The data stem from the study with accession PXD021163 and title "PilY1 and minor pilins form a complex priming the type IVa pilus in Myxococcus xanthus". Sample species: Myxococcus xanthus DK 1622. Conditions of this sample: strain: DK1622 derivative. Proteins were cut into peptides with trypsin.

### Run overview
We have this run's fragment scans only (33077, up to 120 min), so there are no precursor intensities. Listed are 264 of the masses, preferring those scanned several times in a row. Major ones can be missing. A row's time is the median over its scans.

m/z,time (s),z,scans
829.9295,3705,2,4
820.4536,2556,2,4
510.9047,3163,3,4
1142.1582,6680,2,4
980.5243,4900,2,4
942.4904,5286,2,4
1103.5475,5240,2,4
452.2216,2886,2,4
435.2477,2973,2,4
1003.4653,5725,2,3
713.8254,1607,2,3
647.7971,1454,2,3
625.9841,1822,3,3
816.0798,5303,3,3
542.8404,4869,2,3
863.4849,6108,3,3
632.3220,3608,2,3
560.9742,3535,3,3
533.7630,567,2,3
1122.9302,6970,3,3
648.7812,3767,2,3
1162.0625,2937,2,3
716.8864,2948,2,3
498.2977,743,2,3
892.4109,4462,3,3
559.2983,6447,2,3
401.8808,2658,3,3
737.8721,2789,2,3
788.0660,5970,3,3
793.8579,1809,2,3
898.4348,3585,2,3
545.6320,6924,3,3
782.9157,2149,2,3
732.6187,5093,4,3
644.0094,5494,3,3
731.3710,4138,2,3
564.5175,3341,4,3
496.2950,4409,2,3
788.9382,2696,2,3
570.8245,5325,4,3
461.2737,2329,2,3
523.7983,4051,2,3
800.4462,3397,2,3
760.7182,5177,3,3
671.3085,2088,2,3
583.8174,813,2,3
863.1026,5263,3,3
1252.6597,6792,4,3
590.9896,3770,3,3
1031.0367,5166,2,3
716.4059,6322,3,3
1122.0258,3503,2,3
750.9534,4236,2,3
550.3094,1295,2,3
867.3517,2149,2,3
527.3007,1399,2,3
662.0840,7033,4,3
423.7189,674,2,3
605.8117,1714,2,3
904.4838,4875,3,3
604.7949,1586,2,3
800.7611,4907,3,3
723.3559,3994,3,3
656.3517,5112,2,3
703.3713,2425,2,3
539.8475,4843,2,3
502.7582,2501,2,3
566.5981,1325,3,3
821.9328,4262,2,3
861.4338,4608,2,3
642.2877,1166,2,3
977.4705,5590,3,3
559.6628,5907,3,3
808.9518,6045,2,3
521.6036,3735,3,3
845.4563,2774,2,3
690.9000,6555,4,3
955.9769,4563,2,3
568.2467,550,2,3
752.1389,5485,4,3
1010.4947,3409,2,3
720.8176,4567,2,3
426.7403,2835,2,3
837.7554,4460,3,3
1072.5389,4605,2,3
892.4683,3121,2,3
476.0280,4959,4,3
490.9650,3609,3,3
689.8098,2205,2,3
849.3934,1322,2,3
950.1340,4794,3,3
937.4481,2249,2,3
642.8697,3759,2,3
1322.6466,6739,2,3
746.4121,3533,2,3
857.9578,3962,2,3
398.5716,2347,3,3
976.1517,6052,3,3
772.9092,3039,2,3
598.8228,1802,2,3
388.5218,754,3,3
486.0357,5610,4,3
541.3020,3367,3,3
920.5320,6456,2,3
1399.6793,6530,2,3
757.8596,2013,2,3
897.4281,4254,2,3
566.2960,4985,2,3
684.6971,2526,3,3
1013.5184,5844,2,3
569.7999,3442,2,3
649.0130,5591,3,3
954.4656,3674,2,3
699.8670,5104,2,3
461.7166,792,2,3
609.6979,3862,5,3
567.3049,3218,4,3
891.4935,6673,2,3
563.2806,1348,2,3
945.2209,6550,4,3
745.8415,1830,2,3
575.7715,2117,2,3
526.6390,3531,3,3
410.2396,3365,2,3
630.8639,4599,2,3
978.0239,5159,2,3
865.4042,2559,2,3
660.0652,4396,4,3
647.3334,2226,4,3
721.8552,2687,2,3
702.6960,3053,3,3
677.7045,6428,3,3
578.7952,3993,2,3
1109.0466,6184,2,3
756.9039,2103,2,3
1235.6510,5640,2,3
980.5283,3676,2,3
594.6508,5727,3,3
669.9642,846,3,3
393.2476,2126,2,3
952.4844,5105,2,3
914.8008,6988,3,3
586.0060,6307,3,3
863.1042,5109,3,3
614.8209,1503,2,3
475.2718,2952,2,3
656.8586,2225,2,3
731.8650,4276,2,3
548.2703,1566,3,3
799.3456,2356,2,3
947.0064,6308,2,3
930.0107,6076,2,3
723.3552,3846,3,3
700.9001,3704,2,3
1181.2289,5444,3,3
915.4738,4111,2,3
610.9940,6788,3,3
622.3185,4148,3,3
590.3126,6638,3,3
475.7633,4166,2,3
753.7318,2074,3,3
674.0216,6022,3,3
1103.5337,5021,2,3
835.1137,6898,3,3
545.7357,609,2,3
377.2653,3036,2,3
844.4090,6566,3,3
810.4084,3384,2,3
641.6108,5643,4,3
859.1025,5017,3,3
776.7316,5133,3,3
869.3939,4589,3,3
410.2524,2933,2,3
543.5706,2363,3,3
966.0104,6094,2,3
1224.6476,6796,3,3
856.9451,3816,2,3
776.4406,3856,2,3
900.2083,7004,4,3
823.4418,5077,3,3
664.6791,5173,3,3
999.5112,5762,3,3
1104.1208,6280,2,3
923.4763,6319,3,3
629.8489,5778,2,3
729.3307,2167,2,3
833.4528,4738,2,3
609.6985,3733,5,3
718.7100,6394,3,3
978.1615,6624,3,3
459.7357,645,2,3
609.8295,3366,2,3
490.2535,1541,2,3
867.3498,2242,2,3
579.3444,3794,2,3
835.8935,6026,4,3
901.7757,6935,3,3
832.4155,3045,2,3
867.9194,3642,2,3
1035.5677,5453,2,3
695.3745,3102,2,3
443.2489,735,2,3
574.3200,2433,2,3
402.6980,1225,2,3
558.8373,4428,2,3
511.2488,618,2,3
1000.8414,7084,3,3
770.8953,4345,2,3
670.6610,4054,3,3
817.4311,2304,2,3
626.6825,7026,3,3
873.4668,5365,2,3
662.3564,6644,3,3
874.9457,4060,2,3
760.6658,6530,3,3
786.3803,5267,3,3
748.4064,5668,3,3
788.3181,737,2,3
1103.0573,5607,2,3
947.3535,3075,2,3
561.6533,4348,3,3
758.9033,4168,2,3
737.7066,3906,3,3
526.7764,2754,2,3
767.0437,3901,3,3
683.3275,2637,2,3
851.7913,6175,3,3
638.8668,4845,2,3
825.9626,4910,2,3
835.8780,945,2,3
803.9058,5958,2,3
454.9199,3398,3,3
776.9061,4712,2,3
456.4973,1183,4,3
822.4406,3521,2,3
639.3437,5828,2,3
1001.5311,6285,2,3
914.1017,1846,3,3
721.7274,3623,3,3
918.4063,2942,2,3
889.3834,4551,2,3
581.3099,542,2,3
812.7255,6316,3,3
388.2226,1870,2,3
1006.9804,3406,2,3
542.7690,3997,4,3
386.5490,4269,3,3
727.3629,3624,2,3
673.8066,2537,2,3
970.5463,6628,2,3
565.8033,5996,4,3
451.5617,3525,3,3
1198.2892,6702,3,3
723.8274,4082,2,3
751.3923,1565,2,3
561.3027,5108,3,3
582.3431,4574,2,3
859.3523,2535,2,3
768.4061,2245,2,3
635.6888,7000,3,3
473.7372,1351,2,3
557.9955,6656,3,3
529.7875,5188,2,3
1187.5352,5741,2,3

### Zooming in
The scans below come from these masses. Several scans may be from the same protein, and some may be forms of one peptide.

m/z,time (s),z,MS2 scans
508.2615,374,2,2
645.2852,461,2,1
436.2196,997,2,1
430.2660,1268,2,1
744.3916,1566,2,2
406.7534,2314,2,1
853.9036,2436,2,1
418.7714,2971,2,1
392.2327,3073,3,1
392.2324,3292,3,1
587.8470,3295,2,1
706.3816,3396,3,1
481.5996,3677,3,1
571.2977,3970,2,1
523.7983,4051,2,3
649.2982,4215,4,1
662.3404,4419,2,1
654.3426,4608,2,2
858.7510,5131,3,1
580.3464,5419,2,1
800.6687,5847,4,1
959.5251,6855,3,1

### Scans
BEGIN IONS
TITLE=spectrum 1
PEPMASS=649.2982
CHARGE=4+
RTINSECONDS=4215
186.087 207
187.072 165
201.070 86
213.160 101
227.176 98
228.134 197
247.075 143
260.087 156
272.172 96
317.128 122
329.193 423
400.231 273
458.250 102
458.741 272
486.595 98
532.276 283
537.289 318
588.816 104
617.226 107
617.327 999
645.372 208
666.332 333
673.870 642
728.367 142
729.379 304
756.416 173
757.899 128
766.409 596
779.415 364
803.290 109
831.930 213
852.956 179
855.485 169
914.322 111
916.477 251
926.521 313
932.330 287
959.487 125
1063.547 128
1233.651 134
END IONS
Matched peaks:
y3: 329.193
y4: 400.231
y5: 537.289
y6: 666.332
y7: 779.415
y8: 916.477
y8(2+): 458.741
y9: 1063.547
y9(2+): 532.276
y10(2+): 588.816
y11: 1233.651
y11(2+): 617.327
y12(2+): 673.870
y14(2+): 766.409
y15(2+): 831.930
b2: 247.075
b6: 617.226
b8: 803.290
b9: 932.330
y13-NH3(2+): 729.379
y14-NH3(2+): 757.899
b9-H2O: 914.322
int. GQ: 186.087
int. GE: 187.072
int. MGQ: 317.128
Suggested sequence: MDDGPTGEEMGQIGLFHLEHAPGR (secure)
From: Radical SAM domain protein (MXAN_4145, Q1D4V3)
Probable second peptide in the scan: SDGIAVNAIWPR, 2+, precursor 649.85. Ions: b3 260.087, y2 272.172, y3 458.250, y6 756.416, y7 855.485, y8 926.521

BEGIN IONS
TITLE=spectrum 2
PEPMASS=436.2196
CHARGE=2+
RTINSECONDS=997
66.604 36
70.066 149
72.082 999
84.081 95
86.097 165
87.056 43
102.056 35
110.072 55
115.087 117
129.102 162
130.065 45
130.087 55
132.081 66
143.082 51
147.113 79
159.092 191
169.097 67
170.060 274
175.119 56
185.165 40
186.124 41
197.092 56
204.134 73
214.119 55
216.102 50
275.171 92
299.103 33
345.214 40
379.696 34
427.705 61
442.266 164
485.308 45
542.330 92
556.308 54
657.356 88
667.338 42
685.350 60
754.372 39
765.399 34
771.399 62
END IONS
Matched peaks:
y1: 147.113
y3: 345.214
y4: 442.266
y5: 556.308
y6: 685.350
y1-H2O: 129.102
y1-NH3: 130.087
y6-H2O: 667.338
precursor-NH3(2+): 427.705
imm(P): 70.066
imm(K-NH3): 84.081
imm(N): 87.056
imm(E): 102.056
imm(W): 159.092
Suggested sequence: WENPPTK (secure)
From: DofB protein (dofB, Q1D4M7)
Probable second peptide in the scan: VNDGPLAGK, 2+, precursor 435.74. Ions: y2 204.134, b2 214.119, y3 275.171, y5 485.308, y6 542.330, y7 657.356, y8 771.399

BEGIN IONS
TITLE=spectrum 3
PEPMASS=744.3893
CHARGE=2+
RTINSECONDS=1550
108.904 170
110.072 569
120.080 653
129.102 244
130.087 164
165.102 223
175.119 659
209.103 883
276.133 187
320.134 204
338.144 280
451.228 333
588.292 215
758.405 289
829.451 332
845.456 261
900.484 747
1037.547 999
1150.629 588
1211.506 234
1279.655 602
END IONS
Matched peaks:
y1: 175.119
y7: 758.405
y8: 829.451
y9: 900.484
y10: 1037.547
y11: 1150.629
y12: 1279.655
b2: 209.103
b3: 338.144
b4: 451.228
b5: 588.292
b3-H2O: 320.134
imm(H): 110.072
Suggested sequence: HAELHAALEQAAAR (secure)
From: VWA domain-containing protein (MXAN_3275, Q1D799)

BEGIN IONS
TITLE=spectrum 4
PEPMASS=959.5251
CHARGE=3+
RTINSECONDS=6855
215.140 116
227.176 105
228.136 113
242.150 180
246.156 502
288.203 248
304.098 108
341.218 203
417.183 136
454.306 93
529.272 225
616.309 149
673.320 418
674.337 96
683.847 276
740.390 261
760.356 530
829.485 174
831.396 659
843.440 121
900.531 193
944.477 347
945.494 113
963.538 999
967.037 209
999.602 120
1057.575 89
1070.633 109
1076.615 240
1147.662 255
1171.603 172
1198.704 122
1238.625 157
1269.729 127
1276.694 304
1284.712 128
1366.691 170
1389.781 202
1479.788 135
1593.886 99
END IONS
Matched peaks:
y2: 246.156
y5: 529.272
y6: 616.309
y7: 673.320
y8: 760.356
y9: 831.396
y10: 944.477
y11: 1057.575
y12: 1171.603
y13: 1284.712
b2: 215.140
b12: 1238.625
b13: 1366.691
b13(2+): 683.847
b14: 1479.788
b14(2+): 740.390
b18(2+): 967.037
int. II: 227.176
int. IN: 228.136
int. QI: 242.150
int. ILN: 341.218
Suggested sequence: TLAAGINHFNQAQIILNLLASGSPADAR (probable)
From: VWA domain-containing protein (MXAN_3275, Q1D799)

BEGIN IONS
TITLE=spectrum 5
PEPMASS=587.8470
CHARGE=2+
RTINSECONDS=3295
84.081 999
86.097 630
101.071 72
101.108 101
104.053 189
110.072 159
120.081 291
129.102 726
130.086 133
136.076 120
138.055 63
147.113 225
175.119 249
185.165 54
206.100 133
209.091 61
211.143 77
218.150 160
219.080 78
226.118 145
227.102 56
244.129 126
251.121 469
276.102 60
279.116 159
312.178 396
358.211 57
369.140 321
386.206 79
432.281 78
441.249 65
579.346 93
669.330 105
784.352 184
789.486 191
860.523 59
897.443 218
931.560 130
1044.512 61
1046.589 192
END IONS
Matched peaks:
y1: 147.113
y2: 218.150
y4: 432.281
y5: 579.346
y7: 789.486
y8: 860.523
y9: 931.560
y10: 1046.589
b2: 244.129
b4: 386.206
y1-H2O: 129.102
y1-NH3: 130.086
b2-H2O: 226.118
b2-NH3: 227.102
a1: 101.108
int. PLF: 358.211
imm(K-NH3): 84.081
imm(L/I): 86.097
imm(F): 120.081
Suggested sequence: KDAAPLFTLAK (secure)
From: DofB protein (dofB, Q1D4M7)

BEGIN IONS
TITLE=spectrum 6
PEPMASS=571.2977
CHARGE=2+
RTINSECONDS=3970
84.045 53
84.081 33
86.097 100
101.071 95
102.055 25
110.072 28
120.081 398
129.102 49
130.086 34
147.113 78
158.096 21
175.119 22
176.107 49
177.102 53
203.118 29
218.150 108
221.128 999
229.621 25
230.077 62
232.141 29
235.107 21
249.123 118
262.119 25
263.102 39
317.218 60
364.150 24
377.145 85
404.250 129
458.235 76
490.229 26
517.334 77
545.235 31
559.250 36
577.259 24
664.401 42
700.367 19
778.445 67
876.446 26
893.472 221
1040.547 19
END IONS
Matched peaks:
y1: 147.113
y2: 218.150
y3: 317.218
y4: 404.250
y5: 517.334
y6: 664.401
y7: 778.445
y8: 893.472
y9: 1040.547
b2: 249.123
b3: 364.150
y1-H2O: 129.102
y1-NH3: 130.086
y8-NH3: 876.446
a2: 221.128
int. DN: 230.077
int. FD-CO: 235.107
int. NF: 262.119
int. FD: 263.102
int. FDN: 377.145
int. DNFL: 490.229
imm(K-NH3): 84.081
imm(L/I): 86.097
imm(F): 120.081
Suggested sequence: TFDNFLSVAK (secure)
From: DofB protein (dofB, Q1D4M7)

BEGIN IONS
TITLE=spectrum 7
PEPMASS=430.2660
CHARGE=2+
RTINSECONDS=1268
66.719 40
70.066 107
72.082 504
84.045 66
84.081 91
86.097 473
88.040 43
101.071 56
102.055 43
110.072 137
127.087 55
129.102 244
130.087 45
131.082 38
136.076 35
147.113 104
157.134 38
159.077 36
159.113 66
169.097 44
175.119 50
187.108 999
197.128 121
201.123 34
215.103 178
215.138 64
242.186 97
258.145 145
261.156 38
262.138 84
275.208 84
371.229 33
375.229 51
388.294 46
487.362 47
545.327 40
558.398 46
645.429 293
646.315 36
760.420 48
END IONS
Matched peaks:
y1: 147.113
y2: 275.208
y3: 388.294
y4: 487.362
y5: 558.398
y6: 645.429
b2: 215.103
y1-H2O: 129.102
y1-NH3: 130.087
a1: 88.040
a2: 187.108
int. SA-CO: 131.082
int. SA: 159.077
int. LK: 242.186
int. VSA: 258.145
int. SAVL: 371.229
imm(V): 72.082
imm(K-NH3): 84.081
imm(L/I): 86.097
Suggested sequence: DVSAVLKK (secure)
From: DofB protein (dofB, Q1D4M7)

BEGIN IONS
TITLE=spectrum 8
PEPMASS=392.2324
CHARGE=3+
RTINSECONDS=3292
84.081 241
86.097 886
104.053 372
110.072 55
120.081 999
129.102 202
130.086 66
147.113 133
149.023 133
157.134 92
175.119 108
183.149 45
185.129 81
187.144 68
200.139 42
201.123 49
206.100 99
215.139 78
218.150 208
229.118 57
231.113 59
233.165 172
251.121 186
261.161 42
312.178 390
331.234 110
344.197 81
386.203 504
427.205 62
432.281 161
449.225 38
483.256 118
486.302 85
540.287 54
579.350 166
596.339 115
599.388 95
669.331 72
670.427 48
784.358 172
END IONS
The same neutral mass as scan 5, at another charge and at about the same time. Shared peaks include scan 5's b4, y1, y2, y4 and y5.
Matched peaks:
y1: 147.113
y2: 218.150
y3: 331.234
y4: 432.281
y5: 579.350
b4: 386.203
b5: 483.256
b6: 596.339
y1-H2O: 129.102
y1-NH3: 130.086
y2-H2O: 200.139
y2-NH3: 201.123
int. LA-CO: 157.134
int. LA: 185.129
int. TL-CO: 187.144
int. TL: 215.139
int. LF-CO: 233.165
int. LF: 261.161
imm(K-NH3): 84.081
imm(L/I): 86.097
imm(F): 120.081
Suggested sequence: KDAAPLFTLAK (secure)
From: DofB protein (dofB, Q1D4M7)
Probable second peptide in the scan: MFLDELDHR, 3+, precursor 392.52. Ions: y1 175.119, y2 312.178, y3 427.205, y4 540.287, y5 669.331, y6 784.358

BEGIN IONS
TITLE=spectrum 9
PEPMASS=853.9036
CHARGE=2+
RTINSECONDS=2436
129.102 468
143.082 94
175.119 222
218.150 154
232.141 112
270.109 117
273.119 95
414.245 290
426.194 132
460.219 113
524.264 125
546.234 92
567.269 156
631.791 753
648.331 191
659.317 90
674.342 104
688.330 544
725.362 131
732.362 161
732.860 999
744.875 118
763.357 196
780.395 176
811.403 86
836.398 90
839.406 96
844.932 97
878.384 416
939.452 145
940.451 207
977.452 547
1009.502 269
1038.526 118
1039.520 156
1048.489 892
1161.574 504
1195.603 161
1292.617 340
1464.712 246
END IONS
Matched peaks:
y1: 175.119
y6: 648.331
y7: 763.357
y8: 878.384
y9: 977.452
y10: 1048.489
y11: 1161.574
y12: 1292.617
b2: 143.082
b6: 546.234
b7: 659.317
int. GSQ: 273.119
int. SQML: 460.219
Suggested sequence: AAGSQMLAVDDTTEAAR (secure)
From: Phosphatidate phosphatase APP1 catalytic domain-containing protein (MXAN_0055, Q1DG85)

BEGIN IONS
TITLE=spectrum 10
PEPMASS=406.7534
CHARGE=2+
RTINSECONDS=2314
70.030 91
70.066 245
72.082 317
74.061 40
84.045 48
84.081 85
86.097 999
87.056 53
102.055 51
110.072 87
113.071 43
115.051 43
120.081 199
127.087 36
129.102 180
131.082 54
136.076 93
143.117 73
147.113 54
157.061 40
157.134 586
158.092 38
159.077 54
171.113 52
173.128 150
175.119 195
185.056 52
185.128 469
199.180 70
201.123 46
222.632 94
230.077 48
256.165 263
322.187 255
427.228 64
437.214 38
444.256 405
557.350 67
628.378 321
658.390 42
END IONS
Matched peaks:
y1: 175.119
y4: 444.256
y4(2+): 222.632
y6: 628.378
b2: 185.128
b3: 256.165
y1-NH3: 158.092
y4-NH3: 427.228
a2: 157.134
imm(P): 70.066
imm(T): 74.061
imm(L/I): 86.097
Suggested sequence: ALALPTAR (secure)
From: Homoserine O-acetyltransferase (metXA, Q1CZY4)

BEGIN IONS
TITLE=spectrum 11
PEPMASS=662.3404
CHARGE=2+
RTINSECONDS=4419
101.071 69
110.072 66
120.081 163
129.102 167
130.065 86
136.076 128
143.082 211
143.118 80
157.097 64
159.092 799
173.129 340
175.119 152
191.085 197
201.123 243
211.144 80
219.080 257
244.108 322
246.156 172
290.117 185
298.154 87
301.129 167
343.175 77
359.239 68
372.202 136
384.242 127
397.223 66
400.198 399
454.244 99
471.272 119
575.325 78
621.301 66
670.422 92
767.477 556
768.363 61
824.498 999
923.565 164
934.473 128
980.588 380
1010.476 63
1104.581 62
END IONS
Matched peaks:
y1: 175.119
y2: 246.156
y5: 621.301
y6: 768.363
y8: 1010.476
b2: 201.123
y3-H2O: 343.175
a2: 173.129
imm(Q): 101.071
imm(F): 120.081
Suggested sequence: TVLNQFLM[+15.9949]DAR (secure)
From: DofB protein (dofB, Q1D4M7)
Probable second peptide in the scan: VGWGVGPPTIIAR, 2+, precursor 661.88. Ions: b2 157.097, y3 359.239, b4 400.198, y6 670.422, y7 767.477, y8 824.498, y9 923.565, y10 980.588

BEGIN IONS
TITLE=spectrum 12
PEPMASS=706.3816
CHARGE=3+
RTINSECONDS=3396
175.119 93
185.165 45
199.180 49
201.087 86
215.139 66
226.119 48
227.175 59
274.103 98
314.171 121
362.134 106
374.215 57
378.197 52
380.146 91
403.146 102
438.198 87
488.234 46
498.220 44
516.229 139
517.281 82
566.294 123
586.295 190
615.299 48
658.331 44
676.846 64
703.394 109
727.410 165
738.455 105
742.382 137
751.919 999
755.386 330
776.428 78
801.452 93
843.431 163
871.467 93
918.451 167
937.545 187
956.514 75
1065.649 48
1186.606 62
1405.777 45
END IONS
Matched peaks:
y1: 175.119
y7: 727.410
y9: 937.545
y10: 1065.649
y13: 1405.777
y13(2+): 703.394
y14(2+): 751.919
y15(2+): 801.452
b3: 274.103
b4: 403.146
b5: 516.229
b6: 615.299
b5-H2O: 498.220
a5: 488.234
int. PQ: 226.119
int. PPQD: 438.198
int. PPQDK: 566.294
Suggested sequence: SGEELVPPQDKPIPLPSTGR (secure)
From: Radical SAM domain protein (MXAN_4145, Q1D4V3)

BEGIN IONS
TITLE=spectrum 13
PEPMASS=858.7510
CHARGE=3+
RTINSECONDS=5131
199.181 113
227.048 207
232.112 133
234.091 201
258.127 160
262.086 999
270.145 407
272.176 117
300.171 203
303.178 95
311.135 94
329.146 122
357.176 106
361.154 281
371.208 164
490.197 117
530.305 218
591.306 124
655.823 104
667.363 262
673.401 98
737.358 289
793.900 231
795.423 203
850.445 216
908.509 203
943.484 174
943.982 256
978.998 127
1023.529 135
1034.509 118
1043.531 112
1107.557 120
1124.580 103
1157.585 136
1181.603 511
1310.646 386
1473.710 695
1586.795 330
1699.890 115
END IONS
Matched peaks:
y2: 303.178
y4: 530.305
y5: 667.363
y6: 795.423
y7: 908.509
y8: 1023.529
y9: 1124.580
y10: 1181.603
y10(2+): 591.306
y11: 1310.646
y11(2+): 655.823
y12: 1473.710
y12(2+): 737.358
y13: 1586.795
y13(2+): 793.900
y14: 1699.890
y14(2+): 850.445
y15(2+): 943.484
y16(2+): 978.998
y18(2+): 1107.557
b2: 262.086
b3: 361.154
b4: 490.197
y17-NH3(2+): 1034.509
a2: 234.091
int. WL-CO: 272.176
int. WL: 300.171
int. EQA-H2O: 311.135
int. EQA: 329.146
int. VEQ: 357.176
int. AWL: 371.208
y15(2+) iso1: 943.982
Suggested sequence: TC[+57.0215]VEQAWLIYEGTDLQHNLQR (secure)
From: DofB protein (dofB, Q1D4M7)

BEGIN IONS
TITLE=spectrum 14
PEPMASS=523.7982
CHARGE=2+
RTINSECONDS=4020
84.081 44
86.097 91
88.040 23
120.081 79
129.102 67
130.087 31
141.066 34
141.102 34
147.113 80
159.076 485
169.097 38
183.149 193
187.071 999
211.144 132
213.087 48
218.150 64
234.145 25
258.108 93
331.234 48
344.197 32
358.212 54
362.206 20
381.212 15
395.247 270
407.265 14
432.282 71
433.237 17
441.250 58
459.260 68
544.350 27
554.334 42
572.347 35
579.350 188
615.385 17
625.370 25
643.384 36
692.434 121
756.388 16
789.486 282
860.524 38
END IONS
Against scan 8, the neutral mass is about 128.09 Da lighter. Recurring here: that scan's y1, y2, y3, y4 and y5. Moved by the same mass: scan 8's b4 to 258.108 (b3 here).
Matched peaks:
y1: 147.113
y2: 218.150
y3: 331.234
y4: 432.282
y5: 579.350
y6: 692.434
y7: 789.486
y7(2+): 395.247
y8: 860.524
b2: 187.071
b3: 258.108
y1-H2O: 129.102
y1-NH3: 130.087
a1: 88.040
a2: 159.076
int. AP-CO: 141.102
int. AP: 169.097
int. PL-CO: 183.149
int. PL: 211.144
int. LFT-H2O: 344.197
int. PLF: 358.212
int. LFT: 362.206
int. PLFT: 459.260
int. PLFTL: 572.347
int. PLFTLA: 643.384
imm(K-NH3): 84.081
imm(L/I): 86.097
imm(F): 120.081
Suggested sequence: DAAPLFTLAK (secure)
From: DofB protein (dofB, Q1D4M7)

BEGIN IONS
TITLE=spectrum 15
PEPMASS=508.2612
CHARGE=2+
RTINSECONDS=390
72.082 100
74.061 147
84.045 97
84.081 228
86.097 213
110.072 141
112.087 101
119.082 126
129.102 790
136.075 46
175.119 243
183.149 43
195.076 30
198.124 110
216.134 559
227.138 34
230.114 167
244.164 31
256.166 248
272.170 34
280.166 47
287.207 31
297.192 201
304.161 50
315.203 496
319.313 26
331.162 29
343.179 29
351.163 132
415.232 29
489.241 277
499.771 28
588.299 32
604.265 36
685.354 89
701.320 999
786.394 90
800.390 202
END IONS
Matched peaks:
y1: 175.119
y2: 304.161
y4: 489.241
y5: 604.265
y6: 701.320
y6(2+): 351.163
y7: 800.390
b2: 216.134
b3: 315.203
b2-H2O: 198.124
b3-H2O: 297.192
a3: 287.207
imm(V): 72.082
imm(E-H2O): 84.045
imm(K-NH3): 84.081
imm(R-NH3): 112.087
Suggested sequence: SKVPDANER (secure)
From: DofB protein (dofB, Q1D4M7)

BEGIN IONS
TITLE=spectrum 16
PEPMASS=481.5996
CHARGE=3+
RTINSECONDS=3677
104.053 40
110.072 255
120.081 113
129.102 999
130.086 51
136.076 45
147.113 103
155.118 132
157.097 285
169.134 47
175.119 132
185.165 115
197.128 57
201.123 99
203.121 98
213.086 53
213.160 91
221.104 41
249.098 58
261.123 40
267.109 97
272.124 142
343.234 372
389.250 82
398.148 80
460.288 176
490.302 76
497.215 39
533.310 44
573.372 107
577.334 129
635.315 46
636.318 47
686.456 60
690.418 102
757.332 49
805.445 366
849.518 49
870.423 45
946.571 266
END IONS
Matched peaks:
y1: 175.119
y3: 389.250
y4: 460.288
y5: 573.372
y6: 686.456
y7: 849.518
y8: 946.571
b4: 497.215
b6: 757.332
b7: 870.423
y9-H2O(2+): 533.310
a2: 203.121
int. MEH: 398.148
imm(M): 104.053
imm(H): 110.072
imm(Y): 136.076
Suggested sequence: VMEHPYLLATLR (secure)
From: Radical SAM domain protein (MXAN_4145, Q1D4V3)

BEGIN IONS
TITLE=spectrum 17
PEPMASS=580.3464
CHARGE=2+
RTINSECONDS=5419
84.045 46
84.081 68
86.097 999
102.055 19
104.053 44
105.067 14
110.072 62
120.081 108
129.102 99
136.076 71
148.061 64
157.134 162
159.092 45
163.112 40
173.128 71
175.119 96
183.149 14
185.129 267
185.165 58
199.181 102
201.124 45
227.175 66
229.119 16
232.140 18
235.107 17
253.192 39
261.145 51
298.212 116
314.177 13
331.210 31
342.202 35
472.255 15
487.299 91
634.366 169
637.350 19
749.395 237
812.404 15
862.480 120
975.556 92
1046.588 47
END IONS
Matched peaks:
y1: 175.119
y2: 232.140
y3: 331.210
y5: 487.299
y6: 634.366
y7: 749.395
y8: 862.480
y9: 975.556
y10: 1046.588
b2: 185.129
b3: 298.212
a2: 157.134
int. LL-CO: 199.181
int. LD-CO: 201.124
int. LL: 227.175
int. LD: 229.119
int. LLD: 342.202
imm(L/I): 86.097
imm(F): 120.081
Suggested sequence: LALLDFGVVGR (secure)
From: ABC1 domain protein (MXAN_3899, Q1D5J4)

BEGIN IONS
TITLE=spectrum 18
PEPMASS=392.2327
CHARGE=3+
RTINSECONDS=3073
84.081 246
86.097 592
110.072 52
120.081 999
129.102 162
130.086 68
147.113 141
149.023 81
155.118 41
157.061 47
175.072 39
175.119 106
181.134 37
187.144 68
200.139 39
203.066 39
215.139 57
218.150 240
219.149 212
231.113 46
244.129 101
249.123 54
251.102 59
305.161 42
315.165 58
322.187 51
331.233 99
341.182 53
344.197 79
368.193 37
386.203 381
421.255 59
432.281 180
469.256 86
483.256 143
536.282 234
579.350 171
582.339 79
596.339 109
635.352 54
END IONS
Same precursor as scan 8, but 4 min earlier. Shared peaks include scan 8's b4, b5, b6, y1, y2, y3, y4 and y5.
Matched peaks:
y1: 147.113
y2: 218.150
y3: 331.233
y4: 432.281
y5: 579.350
b2: 244.129
b3: 315.165
b4: 386.203
b5: 483.256
b6: 596.339
y1-H2O: 129.102
y1-NH3: 130.086
y2-H2O: 200.139
b4-H2O: 368.193
int. TL-CO: 187.144
int. TL: 215.139
int. FT-H2O: 231.113
int. FT: 249.123
imm(K-NH3): 84.081
imm(L/I): 86.097
imm(F): 120.081
Suggested sequence: KDAAPLFTLAK (secure)
From: DofB protein (dofB, Q1D4M7)

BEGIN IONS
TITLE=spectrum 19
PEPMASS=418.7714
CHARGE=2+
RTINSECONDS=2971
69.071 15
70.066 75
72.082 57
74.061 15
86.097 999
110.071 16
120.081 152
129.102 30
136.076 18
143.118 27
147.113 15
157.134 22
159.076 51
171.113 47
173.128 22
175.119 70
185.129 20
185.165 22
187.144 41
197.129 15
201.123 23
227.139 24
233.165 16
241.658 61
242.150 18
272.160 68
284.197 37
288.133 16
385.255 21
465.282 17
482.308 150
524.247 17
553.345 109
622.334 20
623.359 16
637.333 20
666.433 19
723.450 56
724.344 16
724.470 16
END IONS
Matched peaks:
y1: 175.119
y3: 385.255
y4: 482.308
y4(2+): 241.658
y5: 553.345
y6: 666.433
y7: 723.450
b2: 171.113
b3: 284.197
y4-NH3: 465.282
a2: 143.118
int. IA-CO: 157.134
int. IA: 185.129
int. GIA: 242.150
imm(P): 70.066
imm(L/I): 86.097
Suggested sequence: LGIAPPLR (secure)
From: Phosphatidate phosphatase APP1 catalytic domain-containing protein (MXAN_0055, Q1DG85)

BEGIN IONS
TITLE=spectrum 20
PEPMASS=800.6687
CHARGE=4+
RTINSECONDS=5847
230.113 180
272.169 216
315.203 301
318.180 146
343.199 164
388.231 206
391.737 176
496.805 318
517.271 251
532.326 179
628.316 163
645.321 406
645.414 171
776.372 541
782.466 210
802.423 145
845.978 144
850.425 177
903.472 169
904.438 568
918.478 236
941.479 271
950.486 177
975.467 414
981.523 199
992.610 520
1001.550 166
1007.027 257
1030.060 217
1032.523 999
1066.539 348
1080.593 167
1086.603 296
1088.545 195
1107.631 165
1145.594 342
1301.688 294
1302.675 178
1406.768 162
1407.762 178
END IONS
Matched peaks:
y4: 388.231
y5: 517.271
y6: 645.321
y7: 776.372
y8: 904.438
y9: 975.467
y10: 1088.545
b7: 918.478
b8: 1032.523
b14(2+): 850.425
b16(2+): 950.486
b17(2+): 1007.027
b16-H2O(2+): 941.479
Suggested sequence: VIFSRWENPPTKEDVTLVLAQMQEAAAR (probable)
From: DofB protein (dofB, Q1D4M7)

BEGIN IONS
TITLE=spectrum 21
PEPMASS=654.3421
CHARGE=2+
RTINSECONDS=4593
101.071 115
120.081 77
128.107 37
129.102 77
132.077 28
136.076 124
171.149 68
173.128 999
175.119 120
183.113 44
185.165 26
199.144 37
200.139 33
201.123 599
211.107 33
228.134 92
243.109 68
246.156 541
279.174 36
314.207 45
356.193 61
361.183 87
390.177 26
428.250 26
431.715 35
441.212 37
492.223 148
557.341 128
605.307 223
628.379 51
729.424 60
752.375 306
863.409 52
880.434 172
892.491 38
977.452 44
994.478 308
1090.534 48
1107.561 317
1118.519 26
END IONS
Relative to scan 11, the neutral mass is about 16.00 Da lighter. The peaks in common include that scan's b2, y1 and y2. Moved by the same mass: that scan's y5 to 605.307, y6 to 752.375, y8 to 994.478.
Matched peaks:
y1: 175.119
y2: 246.156
y3: 361.183
y4: 492.223
y5: 605.307
y6: 752.375
y7: 880.434
y8: 994.478
y9: 1107.561
b2: 201.123
b3: 314.207
b4: 428.250
y7-NH3: 863.409
y7-H2O(2+): 431.715
y8-NH3: 977.452
y9-NH3: 1090.534
b2-H2O: 183.113
a2: 173.128
int. LN-CO: 200.139
int. LN: 228.134
int. NQ: 243.109
int. LNQ: 356.193
int. NQF: 390.177
imm(Q): 101.071
imm(F): 120.081
Suggested sequence: TVLNQFLMDAR (secure)
From: DofB protein (dofB, Q1D4M7)
Probable second peptide in the scan: VVDDLKATILYTAPTALR, 3+, precursor 654.04. Ions: b2 199.144, y5 557.341, y6 628.379, y7 729.424, y8 892.491

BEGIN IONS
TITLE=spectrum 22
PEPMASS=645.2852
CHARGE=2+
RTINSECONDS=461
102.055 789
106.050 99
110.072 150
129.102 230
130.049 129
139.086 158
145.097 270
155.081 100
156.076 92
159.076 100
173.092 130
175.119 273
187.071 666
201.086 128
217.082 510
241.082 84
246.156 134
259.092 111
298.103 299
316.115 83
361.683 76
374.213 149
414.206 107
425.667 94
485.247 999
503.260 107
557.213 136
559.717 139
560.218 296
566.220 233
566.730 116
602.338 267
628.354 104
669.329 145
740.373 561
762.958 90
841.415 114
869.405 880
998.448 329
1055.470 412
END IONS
Matched peaks:
y1: 106.050
b3: 414.206
b4: 485.247
b6: 669.329
b7: 740.373
b8: 869.405
b9: 998.448
b10: 1055.470
y2-H2O: 217.082
b7-H2O(2+): 361.683
a8: 841.415
int. SA: 159.076
int. EA-CO: 173.092
int. EG: 187.071
int. EA: 201.086
int. EE-H2O: 241.082
int. EE: 259.092
int. EEG-H2O: 298.103
int. EEG: 316.115
imm(E): 102.055
Suggested sequence: RQEAPSAEEGES (secure)
From: VWA domain-containing protein (MXAN_3275, Q1D799)

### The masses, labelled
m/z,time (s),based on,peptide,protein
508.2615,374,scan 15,SKVPDANER,dofB
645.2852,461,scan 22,RQEAPSAEEGES,VWA domain-containing protein (Q1D799)
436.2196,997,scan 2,WENPPTK,dofB
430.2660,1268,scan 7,DVSAVLKK,dofB
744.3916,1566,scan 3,HAELHAALEQAAAR,VWA domain-containing protein (Q1D799)
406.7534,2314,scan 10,ALALPTAR,metXA
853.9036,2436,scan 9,AAGSQMLAVDDTTEAAR,Phosphatidate phosphatase APP1 catalytic domain-containing protein (Q1DG85)
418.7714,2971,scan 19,LGIAPPLR,Phosphatidate phosphatase APP1 catalytic domain-containing protein (Q1DG85)
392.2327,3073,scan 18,KDAAPLFTLAK,dofB
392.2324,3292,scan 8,KDAAPLFTLAK,dofB
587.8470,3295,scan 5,KDAAPLFTLAK,dofB
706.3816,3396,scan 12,SGEELVPPQDKPIPLPSTGR,Radical SAM domain protein (Q1D4V3)
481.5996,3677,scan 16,VMEHPYLLATLR,Radical SAM domain protein (Q1D4V3)
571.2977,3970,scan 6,TFDNFLSVAK,dofB
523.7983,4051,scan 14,DAAPLFTLAK,dofB
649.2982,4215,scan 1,MDDGPTGEEMGQIGLFHLEHAPGR,Radical SAM domain protein (Q1D4V3)
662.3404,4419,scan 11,TVLNQFLM[+15.9949]DAR,dofB
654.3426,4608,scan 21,TVLNQFLMDAR,dofB
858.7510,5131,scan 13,TC[+57.0215]VEQAWLIYEGTDLQHNLQR,dofB
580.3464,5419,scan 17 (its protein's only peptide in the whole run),LALLDFGVVGR,ABC1 domain protein (Q1D5J4) (rests on one peptide)
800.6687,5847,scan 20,VIFSRWENPPTKEDVTLVLAQMQEAAAR,dofB
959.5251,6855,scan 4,TLAAGINHFNQAQIILNLLASGSPADAR,VWA domain-containing protein (Q1D799)

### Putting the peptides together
- Scans 1, 12 and 16: 3 peptides of Radical SAM domain protein (MXAN_4145, Q1D4V3). These scans cover residues 32-63 and 235-258 of its 450 residues.
- Scans 2, 5, 6, 7, 8, 11, 13, 14, 15, 18, 20 and 21: 9 peptides of DofB protein (dofB, Q1D4M7). These scans cover residues 14-41, 56-75, 77-97, 109-118 and 126-143 of its 149 residues.
- Scans 3, 4 and 22: 3 peptides of VWA domain-containing protein (MXAN_3275, Q1D799). These scans cover residues 62-89, 276-289 and 488-499 of its 499 residues.
- Scans 9 and 19: 2 peptides of Phosphatidate phosphatase APP1 catalytic domain-containing protein (MXAN_0055, Q1DG85). These scans cover residues 71-78 and 372-388 of its 414 residues.